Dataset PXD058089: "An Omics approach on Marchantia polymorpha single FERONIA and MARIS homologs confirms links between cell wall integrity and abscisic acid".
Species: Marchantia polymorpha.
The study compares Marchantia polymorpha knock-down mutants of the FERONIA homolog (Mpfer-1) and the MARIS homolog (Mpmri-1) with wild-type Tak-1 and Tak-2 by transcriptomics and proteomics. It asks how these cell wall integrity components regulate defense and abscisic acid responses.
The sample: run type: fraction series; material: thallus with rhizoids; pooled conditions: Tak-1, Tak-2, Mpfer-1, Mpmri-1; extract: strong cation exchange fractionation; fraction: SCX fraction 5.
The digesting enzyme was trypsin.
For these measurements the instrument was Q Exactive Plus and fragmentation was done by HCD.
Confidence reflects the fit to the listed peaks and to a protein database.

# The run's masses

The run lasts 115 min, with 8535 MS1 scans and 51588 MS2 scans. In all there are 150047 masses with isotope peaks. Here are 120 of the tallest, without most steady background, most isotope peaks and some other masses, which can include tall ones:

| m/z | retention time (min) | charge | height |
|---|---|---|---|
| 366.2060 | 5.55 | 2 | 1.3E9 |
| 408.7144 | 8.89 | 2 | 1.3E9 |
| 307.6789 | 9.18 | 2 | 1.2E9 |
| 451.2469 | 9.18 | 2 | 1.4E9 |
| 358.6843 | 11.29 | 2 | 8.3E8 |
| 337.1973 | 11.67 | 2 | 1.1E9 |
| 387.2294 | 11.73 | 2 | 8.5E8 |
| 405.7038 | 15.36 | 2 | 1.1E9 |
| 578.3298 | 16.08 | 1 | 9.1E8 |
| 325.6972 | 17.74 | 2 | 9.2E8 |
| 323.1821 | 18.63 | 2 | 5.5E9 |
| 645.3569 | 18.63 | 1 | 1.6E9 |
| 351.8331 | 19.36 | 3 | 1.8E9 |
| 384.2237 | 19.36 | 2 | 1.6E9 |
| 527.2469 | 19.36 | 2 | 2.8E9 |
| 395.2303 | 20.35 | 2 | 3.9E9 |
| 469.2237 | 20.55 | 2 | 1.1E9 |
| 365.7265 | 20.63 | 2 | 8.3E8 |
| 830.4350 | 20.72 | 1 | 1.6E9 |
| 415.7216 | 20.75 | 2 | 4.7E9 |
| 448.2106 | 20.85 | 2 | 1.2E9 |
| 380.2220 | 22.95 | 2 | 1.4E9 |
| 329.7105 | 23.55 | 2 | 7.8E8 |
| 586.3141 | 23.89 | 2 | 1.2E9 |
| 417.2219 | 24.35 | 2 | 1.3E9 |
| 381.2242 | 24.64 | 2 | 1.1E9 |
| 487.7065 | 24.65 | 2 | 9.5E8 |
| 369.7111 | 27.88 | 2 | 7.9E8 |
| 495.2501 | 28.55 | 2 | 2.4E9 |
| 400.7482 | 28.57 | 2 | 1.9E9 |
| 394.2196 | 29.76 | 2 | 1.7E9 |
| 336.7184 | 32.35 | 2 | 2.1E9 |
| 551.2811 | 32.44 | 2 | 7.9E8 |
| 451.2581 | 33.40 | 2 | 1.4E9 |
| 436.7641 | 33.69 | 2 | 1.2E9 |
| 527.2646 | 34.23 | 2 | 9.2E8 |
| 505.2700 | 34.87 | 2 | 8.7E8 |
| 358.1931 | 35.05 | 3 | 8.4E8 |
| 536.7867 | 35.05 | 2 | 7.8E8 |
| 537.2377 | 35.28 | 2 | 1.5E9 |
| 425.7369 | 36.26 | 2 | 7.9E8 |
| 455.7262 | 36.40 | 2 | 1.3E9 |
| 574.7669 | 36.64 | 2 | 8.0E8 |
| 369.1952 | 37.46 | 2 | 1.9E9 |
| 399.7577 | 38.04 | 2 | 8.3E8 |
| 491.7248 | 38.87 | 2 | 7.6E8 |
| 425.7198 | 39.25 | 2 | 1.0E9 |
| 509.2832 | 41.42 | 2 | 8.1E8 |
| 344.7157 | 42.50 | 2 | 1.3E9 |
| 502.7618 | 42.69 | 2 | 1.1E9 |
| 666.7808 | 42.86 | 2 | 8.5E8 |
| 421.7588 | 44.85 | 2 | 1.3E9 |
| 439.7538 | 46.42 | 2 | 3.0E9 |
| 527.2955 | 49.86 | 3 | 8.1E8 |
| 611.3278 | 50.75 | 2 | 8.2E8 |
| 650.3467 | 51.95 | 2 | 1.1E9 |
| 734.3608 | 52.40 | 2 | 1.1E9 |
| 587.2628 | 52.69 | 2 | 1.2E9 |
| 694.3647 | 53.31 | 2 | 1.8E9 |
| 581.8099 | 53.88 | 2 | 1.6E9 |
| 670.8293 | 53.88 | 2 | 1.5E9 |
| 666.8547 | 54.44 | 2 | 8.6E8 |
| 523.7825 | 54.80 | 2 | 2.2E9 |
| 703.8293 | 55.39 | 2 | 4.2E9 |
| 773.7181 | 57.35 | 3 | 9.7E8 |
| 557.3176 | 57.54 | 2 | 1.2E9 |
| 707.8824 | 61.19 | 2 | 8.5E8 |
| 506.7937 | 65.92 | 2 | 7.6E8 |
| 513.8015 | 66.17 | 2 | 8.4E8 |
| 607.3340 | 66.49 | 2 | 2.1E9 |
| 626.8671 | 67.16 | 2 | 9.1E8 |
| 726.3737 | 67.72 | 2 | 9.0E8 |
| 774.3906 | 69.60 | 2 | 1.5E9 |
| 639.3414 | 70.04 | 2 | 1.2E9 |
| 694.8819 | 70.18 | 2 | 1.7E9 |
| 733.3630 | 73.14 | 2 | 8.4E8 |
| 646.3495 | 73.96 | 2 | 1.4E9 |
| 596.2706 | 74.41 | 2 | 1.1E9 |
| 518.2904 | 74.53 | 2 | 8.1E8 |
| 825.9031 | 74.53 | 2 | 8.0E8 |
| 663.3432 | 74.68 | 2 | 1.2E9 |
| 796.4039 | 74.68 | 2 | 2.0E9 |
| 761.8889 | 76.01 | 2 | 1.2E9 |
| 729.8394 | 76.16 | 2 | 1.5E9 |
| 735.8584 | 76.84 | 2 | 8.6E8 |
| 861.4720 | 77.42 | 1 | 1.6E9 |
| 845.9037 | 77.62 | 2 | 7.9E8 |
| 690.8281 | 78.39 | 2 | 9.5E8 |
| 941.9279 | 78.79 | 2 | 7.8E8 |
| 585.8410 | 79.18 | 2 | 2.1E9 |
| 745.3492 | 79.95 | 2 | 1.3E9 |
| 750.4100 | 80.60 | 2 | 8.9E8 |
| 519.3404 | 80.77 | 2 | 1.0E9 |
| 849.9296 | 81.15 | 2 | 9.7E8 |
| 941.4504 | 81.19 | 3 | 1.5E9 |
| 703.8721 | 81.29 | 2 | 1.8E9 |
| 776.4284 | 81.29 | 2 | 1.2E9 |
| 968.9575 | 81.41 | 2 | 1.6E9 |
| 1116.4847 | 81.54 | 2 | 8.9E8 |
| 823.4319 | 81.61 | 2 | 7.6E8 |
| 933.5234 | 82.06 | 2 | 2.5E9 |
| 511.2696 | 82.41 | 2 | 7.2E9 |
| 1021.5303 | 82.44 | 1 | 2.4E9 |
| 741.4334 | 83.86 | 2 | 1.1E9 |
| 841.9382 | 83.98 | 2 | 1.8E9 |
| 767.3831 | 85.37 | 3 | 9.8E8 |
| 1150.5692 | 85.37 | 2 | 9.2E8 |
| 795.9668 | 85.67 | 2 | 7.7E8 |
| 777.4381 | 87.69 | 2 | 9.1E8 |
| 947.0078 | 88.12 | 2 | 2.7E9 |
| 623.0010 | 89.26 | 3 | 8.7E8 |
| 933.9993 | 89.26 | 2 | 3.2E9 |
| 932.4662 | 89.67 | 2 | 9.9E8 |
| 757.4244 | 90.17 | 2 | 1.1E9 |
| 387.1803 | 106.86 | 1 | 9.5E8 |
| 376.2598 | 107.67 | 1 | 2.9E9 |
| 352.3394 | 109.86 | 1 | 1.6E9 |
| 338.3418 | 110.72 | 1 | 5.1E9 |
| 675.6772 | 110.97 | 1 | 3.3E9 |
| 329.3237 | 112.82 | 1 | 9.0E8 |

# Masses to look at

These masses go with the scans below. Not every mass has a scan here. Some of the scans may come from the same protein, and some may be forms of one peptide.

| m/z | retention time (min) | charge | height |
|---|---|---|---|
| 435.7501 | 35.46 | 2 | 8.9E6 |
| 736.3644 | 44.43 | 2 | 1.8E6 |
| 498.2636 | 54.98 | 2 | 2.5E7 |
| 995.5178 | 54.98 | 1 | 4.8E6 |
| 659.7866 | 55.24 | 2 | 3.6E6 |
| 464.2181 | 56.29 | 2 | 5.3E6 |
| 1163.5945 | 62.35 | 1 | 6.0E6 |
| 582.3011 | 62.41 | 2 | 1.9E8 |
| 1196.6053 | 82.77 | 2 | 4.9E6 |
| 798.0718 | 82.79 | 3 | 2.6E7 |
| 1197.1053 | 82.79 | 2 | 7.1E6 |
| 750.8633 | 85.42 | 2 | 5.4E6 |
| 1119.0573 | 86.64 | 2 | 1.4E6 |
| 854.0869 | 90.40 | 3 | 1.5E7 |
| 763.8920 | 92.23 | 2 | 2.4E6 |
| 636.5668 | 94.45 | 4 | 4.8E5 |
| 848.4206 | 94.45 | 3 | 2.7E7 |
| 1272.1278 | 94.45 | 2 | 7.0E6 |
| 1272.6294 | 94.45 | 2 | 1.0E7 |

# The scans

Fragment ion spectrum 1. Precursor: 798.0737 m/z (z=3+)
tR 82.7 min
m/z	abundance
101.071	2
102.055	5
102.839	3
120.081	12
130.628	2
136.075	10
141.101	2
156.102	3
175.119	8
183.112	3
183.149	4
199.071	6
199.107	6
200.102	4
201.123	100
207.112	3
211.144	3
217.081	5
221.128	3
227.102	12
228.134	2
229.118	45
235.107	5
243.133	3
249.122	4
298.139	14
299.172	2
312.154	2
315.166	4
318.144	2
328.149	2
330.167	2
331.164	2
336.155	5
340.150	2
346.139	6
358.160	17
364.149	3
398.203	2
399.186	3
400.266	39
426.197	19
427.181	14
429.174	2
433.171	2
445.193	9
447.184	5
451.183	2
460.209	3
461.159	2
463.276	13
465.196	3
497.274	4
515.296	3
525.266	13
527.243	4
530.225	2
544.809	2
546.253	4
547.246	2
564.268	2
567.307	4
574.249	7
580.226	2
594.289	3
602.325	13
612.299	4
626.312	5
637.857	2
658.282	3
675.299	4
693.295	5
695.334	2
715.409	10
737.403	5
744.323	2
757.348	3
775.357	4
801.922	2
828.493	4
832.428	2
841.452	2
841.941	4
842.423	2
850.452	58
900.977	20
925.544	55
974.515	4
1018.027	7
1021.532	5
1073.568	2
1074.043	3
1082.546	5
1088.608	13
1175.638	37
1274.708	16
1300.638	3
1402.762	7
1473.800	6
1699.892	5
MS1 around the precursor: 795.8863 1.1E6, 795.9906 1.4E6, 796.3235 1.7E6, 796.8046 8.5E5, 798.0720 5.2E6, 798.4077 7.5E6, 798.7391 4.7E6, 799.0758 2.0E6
First choice: DIESFTPEAQVSYPIISDPKR, very high, 99%
From: Peroxiredoxin (AXG93_903s1190, A0A176VZA8)
Peak identities: 175.119 (y1 +R), 400.266 (y3 +PK), 515.296 (y4 +D), 602.325 (y5 +S), 715.409 (y6 +I), 828.493 (y7 +I), 925.544 (y8 +P), 463.276 (y8²⁺), 1088.608 (y9 +Y), 544.809 (y9²⁺), 1175.638 (y10 +S), 1274.708 (y11 +V), 637.857 (y11²⁺), 1402.762 (y12 +Q), 1473.800 (y13 +A), 737.403 (y13²⁺), 801.922 (y14²⁺ +E), 1699.892 (y15 +P), 850.452 (y15²⁺), 900.977 (y16²⁺ +T), 974.515 (y17²⁺ +F), 1018.027 (y18²⁺ +S), 1082.546 (y19²⁺ +E), 229.118 (b2 +DI), 358.160 (b3 +E), 445.193 (b4 +S), 841.452 (y15-H2O²⁺), 841.941 (y15-NH3²⁺), 1074.043 (y19-NH3²⁺), 340.150 (b3-H2O), 427.181 (b4-H2O), 574.249 (b5-H2O), 675.299 (b6-H2O), 201.123 (a2), 330.167 (a3), 183.149 (internal PI-CO), 199.071 (internal ES-H2O), 199.107 (internal TP), 200.102 (internal AQ), 207.112 (internal SF-CO), 211.144 (internal PI), 217.081 (internal ES), 221.128 (internal FT-CO), 227.102 (internal PE), 228.134 (internal QV), 235.107 (internal SF), 243.133 (internal IE), 249.122 (internal FT), 298.139 (internal PEA), 299.172 (internal AQV), 315.166 (internal QVS), 318.144 (internal SFT-H2O), 328.149 (internal TPE), 336.155 (internal SFT), 346.139 (internal ESF-H2O), 364.149 (internal ESF), 399.186 (internal TPEA), 426.197 (internal PEAQ), 465.196 (internal ESFT), 525.266 (internal PEAQV), 612.299 (internal PEAQVS), 101.071 (immonium Q), 102.055 (immonium E), 120.081 (immonium F), 136.075 (immonium Y)

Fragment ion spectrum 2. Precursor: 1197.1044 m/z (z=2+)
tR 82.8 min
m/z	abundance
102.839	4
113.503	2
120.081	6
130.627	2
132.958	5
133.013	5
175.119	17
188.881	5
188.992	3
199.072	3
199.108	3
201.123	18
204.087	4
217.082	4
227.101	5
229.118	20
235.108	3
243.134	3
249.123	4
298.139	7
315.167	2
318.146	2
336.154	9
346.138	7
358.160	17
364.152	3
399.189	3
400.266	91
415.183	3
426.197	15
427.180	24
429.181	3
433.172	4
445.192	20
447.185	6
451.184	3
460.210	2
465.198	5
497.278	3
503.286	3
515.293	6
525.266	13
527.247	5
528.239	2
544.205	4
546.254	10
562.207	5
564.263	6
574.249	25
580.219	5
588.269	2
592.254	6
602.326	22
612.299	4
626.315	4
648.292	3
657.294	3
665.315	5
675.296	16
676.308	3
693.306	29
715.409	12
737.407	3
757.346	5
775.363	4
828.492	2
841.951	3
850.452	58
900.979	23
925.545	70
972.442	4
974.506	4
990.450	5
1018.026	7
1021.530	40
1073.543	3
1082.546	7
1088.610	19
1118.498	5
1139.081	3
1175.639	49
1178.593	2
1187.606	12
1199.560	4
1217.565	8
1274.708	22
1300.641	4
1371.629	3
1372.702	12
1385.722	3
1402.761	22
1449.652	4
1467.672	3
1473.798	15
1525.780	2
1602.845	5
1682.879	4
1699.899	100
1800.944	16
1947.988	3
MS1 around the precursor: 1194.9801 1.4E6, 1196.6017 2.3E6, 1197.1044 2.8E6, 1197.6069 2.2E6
First choice: DIESFTPEAQVSYPIISDPKR isolated at M+1, very high, 99%
From: Peroxiredoxin (AXG93_903s1190, A0A176VZA8)
Peak identities: 175.119 (y1 +R), 400.266 (y3 +PK), 515.293 (y4 +D), 602.326 (y5 +S), 715.409 (y6 +I), 828.492 (y7 +I), 925.545 (y8 +P), 1088.610 (y9 +Y), 1175.639 (y10 +S), 1274.708 (y11 +V), 1402.761 (y12 +Q), 1473.798 (y13 +A), 737.407 (y13²⁺), 1602.845 (y14 +E), 1699.899 (y15 +P), 850.452 (y15²⁺), 1800.944 (y16 +T), 900.979 (y16²⁺), 974.506 (y17²⁺ +F), 1018.026 (y18²⁺ +S), 1082.546 (y19²⁺ +E), 1139.081 (y20²⁺ +I), 229.118 (b2 +DI), 358.160 (b3 +E), 445.192 (b4 +S), 693.306 (b6 +FT), 1118.498 (b10), 1217.565 (b11 +V), 1467.672 (b13 +SY), 497.278 (y4-H2O), 1682.879 (y15-NH3), 1073.543 (y19-H2O²⁺), 427.180 (b4-H2O), 574.249 (b5-H2O), 675.296 (b6-H2O), 1199.560 (b11-H2O), 1449.652 (b13-H2O), 201.123 (a2), 665.315 (a6), 1187.606 (precursor-H2O²⁺), 199.072 (internal ES-H2O), 199.108 (internal TP), 217.082 (internal ES), 227.101 (internal PE), 235.108 (internal SF), 243.134 (internal IE), 249.123 (internal FT), 298.139 (internal PEA), 315.167 (internal QVS), 318.146 (internal SFT-H2O), 336.154 (internal SFT), 346.138 (internal ESF-H2O), 364.152 (internal ESF), 399.189 (internal TPEA), 426.197 (internal PEAQ), 465.198 (internal ESFT), 525.266 (internal PEAQV), 612.299 (internal PEAQVS), 120.081 (immonium F)

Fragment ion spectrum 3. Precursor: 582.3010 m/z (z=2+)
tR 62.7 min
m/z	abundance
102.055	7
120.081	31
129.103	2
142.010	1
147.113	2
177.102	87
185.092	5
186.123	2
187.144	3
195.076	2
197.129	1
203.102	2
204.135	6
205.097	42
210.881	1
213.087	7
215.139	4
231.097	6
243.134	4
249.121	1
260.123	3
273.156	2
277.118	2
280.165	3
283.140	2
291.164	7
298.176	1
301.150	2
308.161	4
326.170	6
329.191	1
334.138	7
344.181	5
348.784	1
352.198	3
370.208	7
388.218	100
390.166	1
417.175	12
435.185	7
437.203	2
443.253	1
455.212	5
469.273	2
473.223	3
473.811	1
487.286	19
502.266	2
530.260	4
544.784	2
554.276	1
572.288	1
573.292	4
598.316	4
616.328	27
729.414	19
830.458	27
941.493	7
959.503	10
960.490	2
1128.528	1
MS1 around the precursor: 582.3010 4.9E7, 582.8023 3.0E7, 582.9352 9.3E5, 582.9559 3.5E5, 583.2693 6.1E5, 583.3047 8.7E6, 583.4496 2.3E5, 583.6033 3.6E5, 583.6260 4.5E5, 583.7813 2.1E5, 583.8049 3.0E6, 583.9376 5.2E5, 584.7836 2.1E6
First choice: GFETIEVPSGK, very high, 99%
From: Peroxiredoxin (AXG93_903s1190, A0A176VZA8)
Peak identities: 147.113 (y1 +K), 204.135 (y2 +G), 291.164 (y3 +S), 388.218 (y4 +P), 487.286 (y5 +V), 616.328 (y6 +E), 729.414 (y7 +I), 830.458 (y8 +T), 959.503 (y9 +E), 205.097 (b2 +GF), 334.138 (b3 +E), 435.185 (b4 +T), 129.103 (y1-H2O), 186.123 (y2-H2O), 273.156 (y3-H2O), 370.208 (y4-H2O), 469.273 (y5-H2O), 598.316 (y6-H2O), 941.493 (y9-H2O), 544.784 (y10-H2O²⁺), 417.175 (b4-H2O), 530.260 (b5-H2O), 177.102 (a2), 573.292 (precursor-H2O²⁺), 185.092 (internal PS), 187.144 (internal TI-CO), 197.129 (internal VP), 203.102 (internal ET-CO), 213.087 (internal ET-H2O), 215.139 (internal TI), 231.097 (internal ET), 243.134 (internal IE), 249.121 (internal FE-CO), 277.118 (internal FE), 308.161 (internal EVP-H2O), 326.170 (internal EVP), 344.181 (internal ETI), 473.223 (internal ETIE), 102.055 (immonium E), 120.081 (immonium F)

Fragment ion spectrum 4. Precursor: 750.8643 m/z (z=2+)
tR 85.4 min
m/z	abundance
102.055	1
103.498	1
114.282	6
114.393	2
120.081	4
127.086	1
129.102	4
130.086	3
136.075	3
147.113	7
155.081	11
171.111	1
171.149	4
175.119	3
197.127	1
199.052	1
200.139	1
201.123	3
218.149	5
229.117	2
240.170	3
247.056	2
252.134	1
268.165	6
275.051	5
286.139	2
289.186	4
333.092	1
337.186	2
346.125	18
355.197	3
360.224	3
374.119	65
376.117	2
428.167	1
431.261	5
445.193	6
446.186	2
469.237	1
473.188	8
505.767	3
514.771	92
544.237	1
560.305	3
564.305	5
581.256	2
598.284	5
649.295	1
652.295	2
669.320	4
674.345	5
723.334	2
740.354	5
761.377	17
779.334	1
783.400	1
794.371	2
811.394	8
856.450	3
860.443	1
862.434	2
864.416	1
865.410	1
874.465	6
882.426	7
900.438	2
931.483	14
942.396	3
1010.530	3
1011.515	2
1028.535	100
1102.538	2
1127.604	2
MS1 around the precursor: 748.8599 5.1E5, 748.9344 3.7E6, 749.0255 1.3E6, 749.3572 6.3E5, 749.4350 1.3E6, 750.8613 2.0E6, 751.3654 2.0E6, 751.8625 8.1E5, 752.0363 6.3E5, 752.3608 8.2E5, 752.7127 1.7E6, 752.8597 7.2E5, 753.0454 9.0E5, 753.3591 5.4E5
First choice: C(pyrocam)MVVPGLSNEAAAAK, moderate, 75%
From: Peroxiredoxin (AXG93_903s1190, A0A176VZA8), if the peptide is right
Peak identities: 147.113 (y1 +K), 218.149 (y2 +A), 289.186 (y3 +A), 360.224 (y4 +A), 431.261 (y5 +A), 560.305 (y6 +E), 674.345 (y7 +N), 761.377 (y8 +S), 874.465 (y9 +L), 931.483 (y10 +G), 1028.535 (y11 +P), 514.771 (y11²⁺), 1127.604 (y12 +V), 564.305 (y12²⁺), 275.051 (b2 +C(pyrocam)M), 374.119 (b3 +V), 473.188 (b4 +V), 129.102 (y1-H2O), 130.086 (y1-NH3), 200.139 (y2-H2O), 201.123 (y2-NH3), 856.450 (y9-H2O), 1010.530 (y11-H2O), 1011.515 (y11-NH3), 505.767 (y11-H2O²⁺), 247.056 (a2), 346.125 (a3), 445.193 (a4), 127.086 (internal PG-CO), 155.081 (internal PG), 171.111 (internal GL), 197.127 (internal VP), 268.165 (internal PGL), 355.197 (internal PGLS), 469.237 (internal PGLSN), 598.284 (internal PGLSNE), 102.055 (immonium E)

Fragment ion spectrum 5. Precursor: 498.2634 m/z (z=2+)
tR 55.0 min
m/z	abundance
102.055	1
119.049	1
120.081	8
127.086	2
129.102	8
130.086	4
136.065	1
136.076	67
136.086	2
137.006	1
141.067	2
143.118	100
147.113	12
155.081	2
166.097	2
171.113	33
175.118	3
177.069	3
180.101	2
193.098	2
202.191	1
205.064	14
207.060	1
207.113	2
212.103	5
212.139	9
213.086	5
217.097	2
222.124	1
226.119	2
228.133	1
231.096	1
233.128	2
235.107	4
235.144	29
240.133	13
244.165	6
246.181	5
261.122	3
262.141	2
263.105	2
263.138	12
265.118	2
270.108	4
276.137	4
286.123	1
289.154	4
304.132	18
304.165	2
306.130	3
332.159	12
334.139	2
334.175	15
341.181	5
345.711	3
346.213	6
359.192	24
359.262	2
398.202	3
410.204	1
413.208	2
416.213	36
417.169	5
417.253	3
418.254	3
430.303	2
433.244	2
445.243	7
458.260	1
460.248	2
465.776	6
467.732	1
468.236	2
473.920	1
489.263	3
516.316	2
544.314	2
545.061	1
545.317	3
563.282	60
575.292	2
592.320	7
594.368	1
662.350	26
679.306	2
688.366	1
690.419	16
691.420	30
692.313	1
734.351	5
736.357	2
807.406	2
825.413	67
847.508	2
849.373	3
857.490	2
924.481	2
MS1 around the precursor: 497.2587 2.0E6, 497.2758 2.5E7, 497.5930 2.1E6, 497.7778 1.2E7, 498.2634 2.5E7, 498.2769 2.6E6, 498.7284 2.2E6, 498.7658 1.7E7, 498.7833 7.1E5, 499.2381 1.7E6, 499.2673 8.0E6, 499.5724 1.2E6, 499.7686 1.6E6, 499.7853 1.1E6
First choice: AVYVFGPDK, very high, 99%
From: Peroxiredoxin (AXG93_903s1190, A0A176VZA8)
Peak identities: 147.113 (y1 +K), 262.141 (y2 +D), 359.192 (y3 +P), 416.213 (y4 +G), 563.282 (y5 +F), 662.350 (y6 +V), 825.413 (y7 +Y), 413.208 (y7²⁺), 924.481 (y8 +V), 171.113 (b2 +AV), 334.175 (b3 +Y), 433.244 (b4 +V), 129.102 (y1-H2O), 130.086 (y1-NH3), 341.181 (y3-H2O), 398.202 (y4-H2O), 807.406 (y7-H2O), 143.118 (a2), 489.263 (precursor-H2O²⁺), 127.086 (internal GP-CO), 155.081 (internal GP), 213.086 (internal PD), 235.144 (internal VY-CO), 263.138 (internal VY), 270.108 (internal GPD), 304.165 (internal VFG), 410.204 (internal YVF), 120.081 (immonium F), 136.076 (immonium Y)

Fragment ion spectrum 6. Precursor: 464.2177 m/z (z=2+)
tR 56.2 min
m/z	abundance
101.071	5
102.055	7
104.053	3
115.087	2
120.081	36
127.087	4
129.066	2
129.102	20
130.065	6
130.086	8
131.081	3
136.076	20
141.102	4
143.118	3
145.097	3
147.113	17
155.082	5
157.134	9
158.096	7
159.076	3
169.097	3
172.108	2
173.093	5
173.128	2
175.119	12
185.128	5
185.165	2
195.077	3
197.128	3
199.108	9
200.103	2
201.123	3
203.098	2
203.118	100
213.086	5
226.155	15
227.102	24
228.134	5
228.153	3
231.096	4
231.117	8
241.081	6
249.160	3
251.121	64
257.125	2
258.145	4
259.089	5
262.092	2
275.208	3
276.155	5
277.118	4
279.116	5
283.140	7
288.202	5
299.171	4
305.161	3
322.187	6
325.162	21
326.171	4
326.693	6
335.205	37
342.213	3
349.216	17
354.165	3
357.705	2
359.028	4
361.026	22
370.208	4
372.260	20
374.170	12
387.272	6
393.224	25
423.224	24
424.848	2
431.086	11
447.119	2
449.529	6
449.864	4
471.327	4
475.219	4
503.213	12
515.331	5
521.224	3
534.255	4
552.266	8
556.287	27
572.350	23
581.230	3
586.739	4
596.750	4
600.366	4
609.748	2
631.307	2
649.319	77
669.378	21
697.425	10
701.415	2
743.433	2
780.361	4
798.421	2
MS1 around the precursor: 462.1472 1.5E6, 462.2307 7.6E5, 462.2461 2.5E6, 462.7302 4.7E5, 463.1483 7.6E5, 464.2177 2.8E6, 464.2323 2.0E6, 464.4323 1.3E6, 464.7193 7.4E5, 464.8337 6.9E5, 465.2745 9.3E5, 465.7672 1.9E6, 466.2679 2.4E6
First choice: FMPEFEK, very high, 99%
From: Peroxiredoxin (AXG93_903s1190, A0A176VZA8)
Peak identities: 147.113 (y1 +K), 276.155 (y2 +E), 423.224 (y3 +F), 552.266 (y4 +E), 649.319 (y5 +P), 325.162 (y5²⁺), 780.361 (y6 +M), 279.116 (b2 +FM), 129.102 (y1-H2O), 130.086 (y1-NH3), 258.145 (y2-H2O), 534.255 (y4-H2O), 631.307 (y5-H2O), 251.121 (a2), 374.170 (internal PEF), 503.213 (internal PEFE), 102.055 (immonium E), 104.053 (immonium M), 120.081 (immonium F)

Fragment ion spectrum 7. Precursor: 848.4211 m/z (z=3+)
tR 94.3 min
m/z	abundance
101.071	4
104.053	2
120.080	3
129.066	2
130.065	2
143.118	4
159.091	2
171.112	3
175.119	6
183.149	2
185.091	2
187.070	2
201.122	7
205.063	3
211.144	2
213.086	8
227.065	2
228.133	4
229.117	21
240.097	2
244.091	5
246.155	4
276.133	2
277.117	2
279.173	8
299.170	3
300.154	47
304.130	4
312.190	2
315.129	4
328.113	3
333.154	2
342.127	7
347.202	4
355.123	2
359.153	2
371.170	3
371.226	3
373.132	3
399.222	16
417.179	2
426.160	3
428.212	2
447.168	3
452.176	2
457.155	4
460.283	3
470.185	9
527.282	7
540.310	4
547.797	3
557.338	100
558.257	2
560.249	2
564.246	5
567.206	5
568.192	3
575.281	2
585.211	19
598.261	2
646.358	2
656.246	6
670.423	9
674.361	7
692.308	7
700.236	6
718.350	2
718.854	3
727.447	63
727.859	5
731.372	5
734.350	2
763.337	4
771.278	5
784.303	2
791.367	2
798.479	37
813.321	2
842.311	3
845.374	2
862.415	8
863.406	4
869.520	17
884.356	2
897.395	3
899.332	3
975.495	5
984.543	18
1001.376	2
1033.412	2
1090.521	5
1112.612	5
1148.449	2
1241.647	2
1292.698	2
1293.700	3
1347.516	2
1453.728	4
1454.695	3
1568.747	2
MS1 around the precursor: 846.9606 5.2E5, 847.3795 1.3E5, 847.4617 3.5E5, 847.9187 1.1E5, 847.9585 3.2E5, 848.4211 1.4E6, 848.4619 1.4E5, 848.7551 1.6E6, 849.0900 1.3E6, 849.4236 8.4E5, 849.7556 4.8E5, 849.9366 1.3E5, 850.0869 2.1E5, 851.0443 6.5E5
First choice: DLAVQFGMLDPDEQDAAGIPLTAR, very high, 99%
From: Peroxiredoxin (AXG93_903s1190, A0A176VZA8)
Peak identities: 175.119 (y1 +R), 246.155 (y2 +A), 347.202 (y3 +T), 460.283 (y4 +L), 557.338 (y5 +P), 279.173 (y5²⁺), 670.423 (y6 +I), 727.447 (y7 +G), 798.479 (y8 +A), 869.520 (y9 +A), 984.543 (y10 +D), 1112.612 (y11 +Q), 1241.647 (y12 +E), 1453.728 (y14 +PD), 1568.747 (y15 +D), 229.117 (b2 +DL), 300.154 (b3 +A), 399.222 (b4 +V), 527.282 (b5 +Q), 731.372 (b7 +FG), 862.415 (b8 +M), 975.495 (b9 +L), 1090.521 (b10 +D), 540.310 (y5-NH3), 547.797 (y11-H2O²⁺), 718.350 (y14-H2O²⁺), 718.854 (y14-NH3²⁺), 845.374 (b8-NH3), 201.122 (a2), 371.226 (a4), 129.066 (internal AG), 143.118 (internal AV-CO), 171.112 (internal AV), 183.149 (internal IP-CO), 185.091 (internal DP-CO), 187.070 (internal DA), 211.144 (internal IP), 213.086 (internal DP), 228.133 (internal VQ), 244.091 (internal QD), 276.133 (internal QF), 299.170 (internal AVQ), 312.190 (internal PLT), 315.129 (internal QDA), 328.113 (internal DPD), 333.154 (internal QFG), 342.127 (internal PDE), 355.123 (internal DEQ-H2O), 373.132 (internal DEQ), 417.179 (internal GMLD), 457.155 (internal DPDE), 470.185 (internal PDEQ), 585.211 (internal PDEQD), 656.246 (internal PDEQDA), 101.071 (immonium Q), 104.053 (immonium M), 120.080 (immonium F)

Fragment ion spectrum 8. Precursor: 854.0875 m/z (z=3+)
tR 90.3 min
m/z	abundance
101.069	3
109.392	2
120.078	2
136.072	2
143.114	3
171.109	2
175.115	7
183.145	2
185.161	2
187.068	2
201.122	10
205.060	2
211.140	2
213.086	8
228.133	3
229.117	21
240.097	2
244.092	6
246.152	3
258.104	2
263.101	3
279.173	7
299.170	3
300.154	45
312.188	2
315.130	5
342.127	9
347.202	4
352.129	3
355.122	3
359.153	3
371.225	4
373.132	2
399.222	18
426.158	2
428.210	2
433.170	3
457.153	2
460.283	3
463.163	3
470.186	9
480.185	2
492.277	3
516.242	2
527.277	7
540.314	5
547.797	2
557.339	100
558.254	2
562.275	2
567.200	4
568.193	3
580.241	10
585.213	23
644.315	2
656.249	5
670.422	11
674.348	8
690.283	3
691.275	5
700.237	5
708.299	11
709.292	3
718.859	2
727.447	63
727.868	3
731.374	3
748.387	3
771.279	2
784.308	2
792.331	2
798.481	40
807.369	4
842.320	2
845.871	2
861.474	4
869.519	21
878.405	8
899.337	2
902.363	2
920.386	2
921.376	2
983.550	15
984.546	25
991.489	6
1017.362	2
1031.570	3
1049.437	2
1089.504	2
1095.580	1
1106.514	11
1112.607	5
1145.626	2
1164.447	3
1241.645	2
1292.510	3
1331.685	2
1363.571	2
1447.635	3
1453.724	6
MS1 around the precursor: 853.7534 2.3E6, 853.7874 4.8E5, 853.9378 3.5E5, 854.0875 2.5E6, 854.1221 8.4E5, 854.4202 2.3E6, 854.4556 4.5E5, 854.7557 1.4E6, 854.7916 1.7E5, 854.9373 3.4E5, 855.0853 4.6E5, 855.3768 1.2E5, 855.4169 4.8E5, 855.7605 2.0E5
First choice: DLAVQFGM(ox)LDPDEQDAAGIPLTAR isolated at M+1, very high, 99%
From: Peroxiredoxin (AXG93_903s1190, A0A176VZA8)
Peak identities: 347.202 (y3 +TAR), 460.283 (y4 +L), 557.339 (y5 +P), 279.173 (y5²⁺), 670.422 (y6 +I), 727.447 (y7 +G), 798.481 (y8 +A), 869.519 (y9 +A), 984.546 (y10 +D), 1112.607 (y11 +Q), 1241.645 (y12 +E), 1453.724 (y14 +PD), 229.117 (b2 +DL), 300.154 (b3 +A), 399.222 (b4 +V), 527.277 (b5 +Q), 674.348 (b6 +F), 731.374 (b7 +G), 878.405 (b8 +M(ox)), 991.489 (b9 +L), 1106.514 (b10 +D), 1447.635 (b13 +PDE), 540.314 (y5-NH3), 1095.580 (y11-NH3), 547.797 (y11-H2O²⁺), 718.859 (y14-NH3²⁺), 201.122 (a2), 371.225 (a4), 213.086 (internal DP), 228.133 (internal VQ), 244.092 (internal QD), 299.170 (internal AVQ), 315.130 (internal QDA), 342.127 (internal PDE), 352.129 (internal FGM(ox)), 355.122 (internal DEQ-H2O), 373.132 (internal DEQ), 433.170 (internal GM(ox)LD), 457.153 (internal DPDE), 470.186 (internal PDEQ), 585.213 (internal PDEQD), 656.249 (internal PDEQDA)

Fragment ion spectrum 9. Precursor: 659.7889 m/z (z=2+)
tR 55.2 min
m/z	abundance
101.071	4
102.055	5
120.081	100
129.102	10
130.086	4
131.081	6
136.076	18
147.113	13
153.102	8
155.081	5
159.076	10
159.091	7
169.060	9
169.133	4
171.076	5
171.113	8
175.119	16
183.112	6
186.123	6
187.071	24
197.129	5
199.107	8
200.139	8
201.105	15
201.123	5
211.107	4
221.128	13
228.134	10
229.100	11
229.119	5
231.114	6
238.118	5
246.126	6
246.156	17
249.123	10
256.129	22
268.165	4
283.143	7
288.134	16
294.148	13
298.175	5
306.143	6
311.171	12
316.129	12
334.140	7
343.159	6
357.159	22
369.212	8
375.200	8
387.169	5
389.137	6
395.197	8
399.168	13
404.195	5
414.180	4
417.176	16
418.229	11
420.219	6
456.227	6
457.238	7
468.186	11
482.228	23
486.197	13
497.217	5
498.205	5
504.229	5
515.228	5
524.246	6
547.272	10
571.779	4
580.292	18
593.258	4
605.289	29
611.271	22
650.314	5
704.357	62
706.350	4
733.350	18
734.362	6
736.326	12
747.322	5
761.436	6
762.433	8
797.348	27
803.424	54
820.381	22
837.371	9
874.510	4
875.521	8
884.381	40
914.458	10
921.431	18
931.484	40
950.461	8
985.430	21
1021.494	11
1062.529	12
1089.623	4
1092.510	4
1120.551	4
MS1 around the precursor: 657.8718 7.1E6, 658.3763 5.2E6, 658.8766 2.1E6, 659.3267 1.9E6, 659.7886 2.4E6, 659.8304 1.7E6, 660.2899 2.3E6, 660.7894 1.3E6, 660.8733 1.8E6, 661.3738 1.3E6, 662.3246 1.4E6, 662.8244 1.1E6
First choice: EGFTSWESTM(ox)K, high, 90%
From: Bet v I/Major latex protein domain-containing protein (AXG93_93s1360, A0A176WS92)
Peak identities: 147.113 (y1 +K), 294.148 (y2 +M(ox)), 395.197 (y3 +T), 482.228 (y4 +S), 611.271 (y5 +E), 797.348 (y6 +W), 884.381 (y7 +S), 985.430 (y8 +T), 187.071 (b2 +EG), 334.140 (b3 +F), 129.102 (y1-H2O), 130.086 (y1-NH3), 418.229 (y4-CH4SO), 547.272 (y5-CH4SO), 593.258 (y5-H2O), 733.350 (y6-CH4SO), 820.381 (y7-CH4SO), 921.431 (y8-CH4SO), 169.060 (b2-H2O), 316.129 (b3-H2O), 417.176 (b4-H2O), 102.055 (a1), 159.076 (a2), 288.134 (internal GFT-H2O), 306.143 (internal GFT), 120.081 (immonium F), 159.091 (immonium W)

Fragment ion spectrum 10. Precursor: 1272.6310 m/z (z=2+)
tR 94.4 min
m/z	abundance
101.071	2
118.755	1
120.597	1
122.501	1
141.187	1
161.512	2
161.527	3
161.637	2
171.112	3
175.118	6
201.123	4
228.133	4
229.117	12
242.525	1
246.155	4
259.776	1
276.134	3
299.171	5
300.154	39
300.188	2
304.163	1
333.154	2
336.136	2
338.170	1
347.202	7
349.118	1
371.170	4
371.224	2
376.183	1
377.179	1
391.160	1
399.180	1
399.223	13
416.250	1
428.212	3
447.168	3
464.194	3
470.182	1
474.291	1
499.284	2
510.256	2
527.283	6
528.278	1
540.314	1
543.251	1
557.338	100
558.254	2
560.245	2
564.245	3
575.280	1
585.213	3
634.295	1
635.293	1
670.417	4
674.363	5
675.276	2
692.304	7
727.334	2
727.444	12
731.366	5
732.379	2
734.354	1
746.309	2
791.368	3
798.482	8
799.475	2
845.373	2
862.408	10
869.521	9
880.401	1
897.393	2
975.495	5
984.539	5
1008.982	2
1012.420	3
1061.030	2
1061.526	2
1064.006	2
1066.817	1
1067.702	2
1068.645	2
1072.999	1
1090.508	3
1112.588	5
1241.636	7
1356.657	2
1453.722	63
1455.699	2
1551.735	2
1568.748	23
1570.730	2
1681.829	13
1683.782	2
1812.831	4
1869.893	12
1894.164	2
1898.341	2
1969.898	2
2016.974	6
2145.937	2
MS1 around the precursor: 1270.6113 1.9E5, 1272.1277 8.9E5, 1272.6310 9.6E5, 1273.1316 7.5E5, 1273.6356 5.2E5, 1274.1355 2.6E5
First choice: DLAVQFGMLDPDEQDAAGIPLTAR isolated at M+1, very high, 99%
From: Peroxiredoxin (AXG93_903s1190, A0A176VZA8)
Peak identities: 175.118 (y1 +R), 246.155 (y2 +A), 347.202 (y3 +T), 557.338 (y5 +PL), 670.417 (y6 +I), 727.444 (y7 +G), 798.482 (y8 +A), 869.521 (y9 +A), 984.539 (y10 +D), 1112.588 (y11 +Q), 1241.636 (y12 +E), 1356.657 (y13 +D), 1453.722 (y14 +P), 1568.748 (y15 +D), 1681.829 (y16 +L), 1869.893 (y18 +GM), 2016.974 (y19 +F), 1008.982 (y19²⁺), 1072.999 (y20²⁺ +Q), 229.117 (b2 +DL), 300.154 (b3 +A), 399.223 (b4 +V), 527.283 (b5 +Q), 731.366 (b7 +FG), 862.408 (b8 +M), 975.495 (b9 +L), 1090.508 (b10 +D), 540.314 (y5-NH3), 1551.735 (y15-NH3), 1064.006 (y20-H2O²⁺), 510.256 (b5-NH3), 845.373 (b8-NH3), 1969.898 (b19-NH3), 201.123 (a2), 371.224 (a4), 499.284 (a5), 171.112 (internal AV), 228.133 (internal VQ), 276.134 (internal QF), 299.171 (internal AVQ), 333.154 (internal QFG), 336.136 (internal FGM), 464.194 (internal QFGM), 585.213 (internal PDEQD), 101.071 (immonium Q)

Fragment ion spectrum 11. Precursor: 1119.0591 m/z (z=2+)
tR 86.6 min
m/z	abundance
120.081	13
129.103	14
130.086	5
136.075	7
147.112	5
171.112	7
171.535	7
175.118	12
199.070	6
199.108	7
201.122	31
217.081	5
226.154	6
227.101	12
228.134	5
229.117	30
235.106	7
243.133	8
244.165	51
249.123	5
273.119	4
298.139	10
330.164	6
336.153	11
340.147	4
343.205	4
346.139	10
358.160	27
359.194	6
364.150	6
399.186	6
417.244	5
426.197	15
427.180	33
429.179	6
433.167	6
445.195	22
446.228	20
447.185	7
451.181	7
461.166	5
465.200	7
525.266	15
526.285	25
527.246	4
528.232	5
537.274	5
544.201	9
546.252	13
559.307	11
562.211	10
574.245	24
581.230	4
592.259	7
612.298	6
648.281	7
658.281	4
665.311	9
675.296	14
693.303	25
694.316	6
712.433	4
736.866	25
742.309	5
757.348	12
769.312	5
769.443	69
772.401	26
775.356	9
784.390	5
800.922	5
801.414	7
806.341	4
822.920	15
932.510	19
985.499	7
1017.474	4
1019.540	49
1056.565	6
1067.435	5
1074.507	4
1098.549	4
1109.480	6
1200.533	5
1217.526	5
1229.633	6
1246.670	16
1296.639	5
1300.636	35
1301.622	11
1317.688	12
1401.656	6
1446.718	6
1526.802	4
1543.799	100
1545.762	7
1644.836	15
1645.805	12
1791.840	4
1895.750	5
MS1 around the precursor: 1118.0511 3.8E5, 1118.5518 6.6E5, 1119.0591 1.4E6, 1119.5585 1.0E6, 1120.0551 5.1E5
First choice: DIESFTPEAQVSYPIISDPK isolated at M+1, very high, 99%
From: Peroxiredoxin (AXG93_903s1190, A0A176VZA8)
Peak identities: 147.112 (y1 +K), 244.165 (y2 +P), 359.194 (y3 +D), 446.228 (y4 +S), 559.307 (y5 +I), 769.443 (y7 +PI), 932.510 (y8 +Y), 1019.540 (y9 +S), 1246.670 (y11 +QV), 1317.688 (y12 +A), 1543.799 (y14 +PE), 772.401 (y14²⁺), 1644.836 (y15 +T), 822.920 (y15²⁺), 229.117 (b2 +DI), 358.160 (b3 +E), 445.195 (b4 +S), 592.259 (b5 +F), 693.303 (b6 +T), 129.103 (y1-H2O), 130.086 (y1-NH3), 226.154 (y2-H2O), 1229.633 (y11-NH3), 340.147 (b3-H2O), 427.180 (b4-H2O), 574.245 (b5-H2O), 675.296 (b6-H2O), 1200.533 (b11-NH3), 201.122 (a2), 330.164 (a3), 665.311 (a6), 171.112 (internal TP-CO), 199.070 (internal ES-H2O), 199.108 (internal TP), 217.081 (internal ES), 227.101 (internal PE), 228.134 (internal QV), 235.106 (internal SF), 243.133 (internal IE), 249.123 (internal FT), 298.139 (internal PEA), 336.153 (internal SFT), 346.139 (internal ESF-H2O), 364.150 (internal ESF), 399.186 (internal TPEA), 426.197 (internal PEAQ), 465.200 (internal ESFT), 525.266 (internal PEAQV), 526.285 (internal PIISD), 612.298 (internal PEAQVS), 120.081 (immonium F), 136.075 (immonium Y)

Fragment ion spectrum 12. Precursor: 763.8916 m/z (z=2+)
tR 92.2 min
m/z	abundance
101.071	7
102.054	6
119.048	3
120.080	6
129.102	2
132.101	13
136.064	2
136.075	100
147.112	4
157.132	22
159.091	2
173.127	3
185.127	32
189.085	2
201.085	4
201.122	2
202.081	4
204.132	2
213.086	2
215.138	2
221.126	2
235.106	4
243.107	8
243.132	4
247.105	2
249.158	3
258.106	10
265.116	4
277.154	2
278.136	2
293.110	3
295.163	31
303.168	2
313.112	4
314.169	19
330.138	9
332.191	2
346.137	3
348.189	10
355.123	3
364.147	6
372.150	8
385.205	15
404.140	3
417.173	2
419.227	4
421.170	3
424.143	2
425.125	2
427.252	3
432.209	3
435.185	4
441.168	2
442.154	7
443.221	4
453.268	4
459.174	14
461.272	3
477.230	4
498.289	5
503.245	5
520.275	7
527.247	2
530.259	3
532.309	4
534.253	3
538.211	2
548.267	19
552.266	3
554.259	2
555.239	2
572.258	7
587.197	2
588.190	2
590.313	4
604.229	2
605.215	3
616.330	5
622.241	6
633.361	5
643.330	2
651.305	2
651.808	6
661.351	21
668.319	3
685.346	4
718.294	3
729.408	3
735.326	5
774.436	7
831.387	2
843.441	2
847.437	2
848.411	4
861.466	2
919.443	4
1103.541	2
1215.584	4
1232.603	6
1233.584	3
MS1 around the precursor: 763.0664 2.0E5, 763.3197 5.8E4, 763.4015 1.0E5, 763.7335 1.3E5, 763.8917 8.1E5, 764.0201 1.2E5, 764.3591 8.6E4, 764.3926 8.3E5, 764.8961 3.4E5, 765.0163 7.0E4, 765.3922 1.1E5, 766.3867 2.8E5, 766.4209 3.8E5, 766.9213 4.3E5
First choice: ALEAYLLSNQEYL, very high, 99%
From: Bet v I/Major latex protein domain-containing protein (AXG93_93s1360, A0A176WS92)
Peak identities: 132.101 (y1 +L), 295.163 (y2 +Y), 552.266 (y4 +QE), 185.127 (b2 +AL), 314.169 (b3 +E), 385.205 (b4 +A), 548.267 (b5 +Y), 661.351 (b6 +L), 774.436 (b7 +L), 861.466 (b8 +S), 1232.603 (b11 +NQE), 277.154 (y2-H2O), 534.253 (y4-H2O), 735.326 (y6-H2O), 848.411 (y7-H2O), 530.259 (b5-H2O), 1215.584 (b11-NH3), 157.132 (a2), 520.275 (a5), 633.361 (a6), 173.127 (internal LS-CO), 201.085 (internal EA), 201.122 (internal LS), 202.081 (internal SN), 215.138 (internal LE-CO), 235.106 (internal AY), 243.107 (internal NQ), 243.132 (internal LE), 258.106 (internal QE), 265.116 (internal EY-CO), 293.110 (internal EY), 330.138 (internal SNQ), 346.137 (internal EAY-H2O), 348.189 (internal AYL), 364.147 (internal EAY), 372.150 (internal NQE), 421.170 (internal QEY), 443.221 (internal LSNQ), 461.272 (internal AYLL), 477.230 (internal LEAY), 101.071 (immonium Q), 102.054 (immonium E), 136.075 (immonium Y)

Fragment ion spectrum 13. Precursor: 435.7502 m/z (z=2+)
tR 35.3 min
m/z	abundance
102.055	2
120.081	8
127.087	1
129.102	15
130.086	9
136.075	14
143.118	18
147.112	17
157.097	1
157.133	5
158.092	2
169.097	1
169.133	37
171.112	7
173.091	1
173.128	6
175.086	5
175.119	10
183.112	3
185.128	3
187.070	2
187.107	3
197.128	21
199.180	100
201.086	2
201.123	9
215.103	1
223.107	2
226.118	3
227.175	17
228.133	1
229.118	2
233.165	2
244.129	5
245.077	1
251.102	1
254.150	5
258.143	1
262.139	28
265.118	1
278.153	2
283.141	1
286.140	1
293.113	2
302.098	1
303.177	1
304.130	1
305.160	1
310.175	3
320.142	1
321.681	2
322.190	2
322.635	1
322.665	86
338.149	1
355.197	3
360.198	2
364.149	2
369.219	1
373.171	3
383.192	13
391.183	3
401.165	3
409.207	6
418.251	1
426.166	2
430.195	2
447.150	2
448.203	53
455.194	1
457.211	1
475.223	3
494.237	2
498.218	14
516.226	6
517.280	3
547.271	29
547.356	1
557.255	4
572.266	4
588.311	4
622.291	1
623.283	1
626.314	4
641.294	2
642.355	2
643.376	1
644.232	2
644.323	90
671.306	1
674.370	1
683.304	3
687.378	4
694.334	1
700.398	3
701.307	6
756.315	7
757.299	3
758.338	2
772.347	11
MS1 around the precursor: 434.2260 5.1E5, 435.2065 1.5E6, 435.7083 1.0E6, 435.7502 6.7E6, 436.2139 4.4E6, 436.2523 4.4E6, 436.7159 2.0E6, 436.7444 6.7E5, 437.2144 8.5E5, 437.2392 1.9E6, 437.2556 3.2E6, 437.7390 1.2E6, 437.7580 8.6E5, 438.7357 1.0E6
First choice: LIPVGEDK, very high, 99%
From: Bet v I/Major latex protein domain-containing protein (AXG93_93s1360, A0A176WS92)
Peak identities: 147.112 (y1 +K), 262.139 (y2 +D), 391.183 (y3 +E), 448.203 (y4 +G), 547.271 (y5 +V), 644.323 (y6 +P), 322.665 (y6²⁺), 227.175 (b2 +LI), 129.102 (y1-H2O), 130.086 (y1-NH3), 244.129 (y2-H2O), 373.171 (y3-H2O), 430.195 (y4-H2O), 626.314 (y6-H2O), 199.180 (a2), 157.097 (internal VG), 169.133 (internal PV-CO), 187.070 (internal GE), 197.128 (internal PV), 245.077 (internal ED), 254.150 (internal PVG), 286.140 (internal VGE), 302.098 (internal GED), 383.192 (internal PVGE), 401.165 (internal VGED), 498.218 (internal PVGED), 102.055 (immonium E)
Further peaks fit a co-eluting peptide: VAEYFDK, 2+, precursor 436.21. Ions: 171.112 (b2), 409.207 (y3), 572.266 (y4), 701.307 (y5), 772.347 (y6)

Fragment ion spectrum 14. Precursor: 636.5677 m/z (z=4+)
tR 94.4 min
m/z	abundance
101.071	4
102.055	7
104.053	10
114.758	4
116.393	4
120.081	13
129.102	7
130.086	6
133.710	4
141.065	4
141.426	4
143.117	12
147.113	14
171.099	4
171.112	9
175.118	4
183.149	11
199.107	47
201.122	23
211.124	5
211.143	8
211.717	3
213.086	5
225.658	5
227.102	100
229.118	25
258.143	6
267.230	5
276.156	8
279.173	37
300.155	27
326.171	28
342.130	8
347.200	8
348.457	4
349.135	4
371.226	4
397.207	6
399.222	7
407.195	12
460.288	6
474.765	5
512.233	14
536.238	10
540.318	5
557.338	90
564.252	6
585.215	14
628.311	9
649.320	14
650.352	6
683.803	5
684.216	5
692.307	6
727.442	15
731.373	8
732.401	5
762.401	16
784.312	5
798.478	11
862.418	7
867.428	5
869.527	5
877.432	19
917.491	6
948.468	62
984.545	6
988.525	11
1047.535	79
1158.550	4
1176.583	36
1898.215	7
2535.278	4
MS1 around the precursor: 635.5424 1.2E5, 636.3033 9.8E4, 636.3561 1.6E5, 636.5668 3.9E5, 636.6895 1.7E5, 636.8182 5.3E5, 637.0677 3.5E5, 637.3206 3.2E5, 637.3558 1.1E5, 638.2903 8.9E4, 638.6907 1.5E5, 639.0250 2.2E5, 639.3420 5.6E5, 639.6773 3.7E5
Same neutral mass as scan 7, in a different charge state and at about the same time. Shared peaks include scan 7's y3, y4, y5, y5²⁺, y7, y8, y9 and y10.
First choice: DLAVQFGMLDPDEQDAAGIPLTAR, very high, 99%
From: Peroxiredoxin (AXG93_903s1190, A0A176VZA8)
Peak identities: 175.118 (y1 +R), 347.200 (y3 +TA), 460.288 (y4 +L), 557.338 (y5 +P), 279.173 (y5²⁺), 727.442 (y7 +GI), 798.478 (y8 +A), 869.527 (y9 +A), 984.545 (y10 +D), 229.118 (b2 +DL), 300.155 (b3 +A), 399.222 (b4 +V), 731.373 (b7 +QFG), 862.418 (b8 +M), 540.318 (y5-NH3), 201.122 (a2), 371.226 (a4), 326.171 (internal LDP), 342.130 (internal PDE), 585.215 (internal PDEQD), 101.071 (immonium Q), 102.055 (immonium E), 104.053 (immonium M), 120.081 (immonium F)

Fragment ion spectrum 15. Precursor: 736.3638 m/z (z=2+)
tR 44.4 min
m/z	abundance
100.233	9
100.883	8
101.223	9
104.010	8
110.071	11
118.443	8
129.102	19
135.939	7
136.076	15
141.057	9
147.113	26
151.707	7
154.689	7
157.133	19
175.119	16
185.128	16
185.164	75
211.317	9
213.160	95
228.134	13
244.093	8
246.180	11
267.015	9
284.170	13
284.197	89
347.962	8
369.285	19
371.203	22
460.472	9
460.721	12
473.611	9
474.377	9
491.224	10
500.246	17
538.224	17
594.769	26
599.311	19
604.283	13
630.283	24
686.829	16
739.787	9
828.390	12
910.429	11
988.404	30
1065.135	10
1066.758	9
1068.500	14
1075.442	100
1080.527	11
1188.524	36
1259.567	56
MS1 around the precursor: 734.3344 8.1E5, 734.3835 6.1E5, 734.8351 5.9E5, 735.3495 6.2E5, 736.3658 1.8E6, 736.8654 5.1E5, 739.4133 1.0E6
First choice: VLALSC(cam)NDVESHK, very high, 99%
From: Peroxiredoxin (AXG93_903s1190, A0A176VZA8)
Peak identities: 147.113 (y1 +K), 284.170 (y2 +H), 371.203 (y3 +S), 500.246 (y4 +E), 599.311 (y5 +V), 828.390 (y7 +ND), 988.404 (y8 +C(cam)), 1075.442 (y9 +S), 538.224 (y9²⁺), 1188.524 (y10 +L), 594.769 (y10²⁺), 1259.567 (y11 +A), 630.283 (y11²⁺), 686.829 (y12²⁺ +L), 213.160 (b2 +VL), 284.197 (b3 +A), 129.102 (y1-H2O), 185.164 (a2), 157.133 (internal LA-CO), 185.128 (internal LA), 110.071 (immonium H)

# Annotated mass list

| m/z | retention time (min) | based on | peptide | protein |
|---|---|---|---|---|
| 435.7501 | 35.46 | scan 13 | LIPVGEDK | Bet v I/Major latex protein domain-containing protein (A0A176WS92) |
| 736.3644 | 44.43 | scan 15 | VLALSC(cam)NDVESHK | Peroxiredoxin (A0A176VZA8) |
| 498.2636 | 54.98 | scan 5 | AVYVFGPDK | Peroxiredoxin (A0A176VZA8) |
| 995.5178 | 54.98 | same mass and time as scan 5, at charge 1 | AVYVFGPDK | Peroxiredoxin (A0A176VZA8) |
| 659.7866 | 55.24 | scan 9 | EGFTSWESTM(ox)K | Bet v I/Major latex protein domain-containing protein (A0A176WS92) |
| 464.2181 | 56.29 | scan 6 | FMPEFEK | Peroxiredoxin (A0A176VZA8) |
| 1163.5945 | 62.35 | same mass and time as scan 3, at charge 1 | GFETIEVPSGK | Peroxiredoxin (A0A176VZA8) |
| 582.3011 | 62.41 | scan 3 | GFETIEVPSGK | Peroxiredoxin (A0A176VZA8) |
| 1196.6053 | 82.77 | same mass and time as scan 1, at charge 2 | DIESFTPEAQVSYPIISDPKR | Peroxiredoxin (A0A176VZA8) |
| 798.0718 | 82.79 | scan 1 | DIESFTPEAQVSYPIISDPKR | Peroxiredoxin (A0A176VZA8) |
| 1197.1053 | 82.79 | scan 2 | DIESFTPEAQVSYPIISDPKR isolated at M+1 | Peroxiredoxin (A0A176VZA8) |
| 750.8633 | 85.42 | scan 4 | C(pyrocam)MVVPGLSNEAAAAK (uncertain) | Peroxiredoxin (A0A176VZA8), if the peptide is right |
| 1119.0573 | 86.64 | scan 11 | DIESFTPEAQVSYPIISDPK isolated at M+1 | Peroxiredoxin (A0A176VZA8) |
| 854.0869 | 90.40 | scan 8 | DLAVQFGM(ox)LDPDEQDAAGIPLTAR isolated at M+1 | Peroxiredoxin (A0A176VZA8) |
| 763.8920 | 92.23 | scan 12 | ALEAYLLSNQEYL | Bet v I/Major latex protein domain-containing protein (A0A176WS92) |
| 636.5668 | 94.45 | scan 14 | DLAVQFGMLDPDEQDAAGIPLTAR | Peroxiredoxin (A0A176VZA8) |
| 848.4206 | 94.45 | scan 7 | DLAVQFGMLDPDEQDAAGIPLTAR | Peroxiredoxin (A0A176VZA8) |
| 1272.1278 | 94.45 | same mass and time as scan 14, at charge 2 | DLAVQFGMLDPDEQDAAGIPLTAR | Peroxiredoxin (A0A176VZA8) |
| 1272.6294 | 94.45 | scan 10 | DLAVQFGMLDPDEQDAAGIPLTAR isolated at M+1 | Peroxiredoxin (A0A176VZA8) |

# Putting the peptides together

- Scans 1, 2, 3, 5, 6, 7, 8, 10, 11, 14 and 15: 7 peptides of Peroxiredoxin (AXG93_903s1190, A0A176VZA8). These scans cover residues 92-98, 103-115, 120-173 and 237-247 of its 258 residues. Scan 4 may belong here too.
- Scans 9, 12 and 13: 3 peptides of Bet v I/Major latex protein domain-containing protein (AXG93_93s1360, A0A176WS92). These scans cover residues 93-111 and 143-155 of its 155 residues.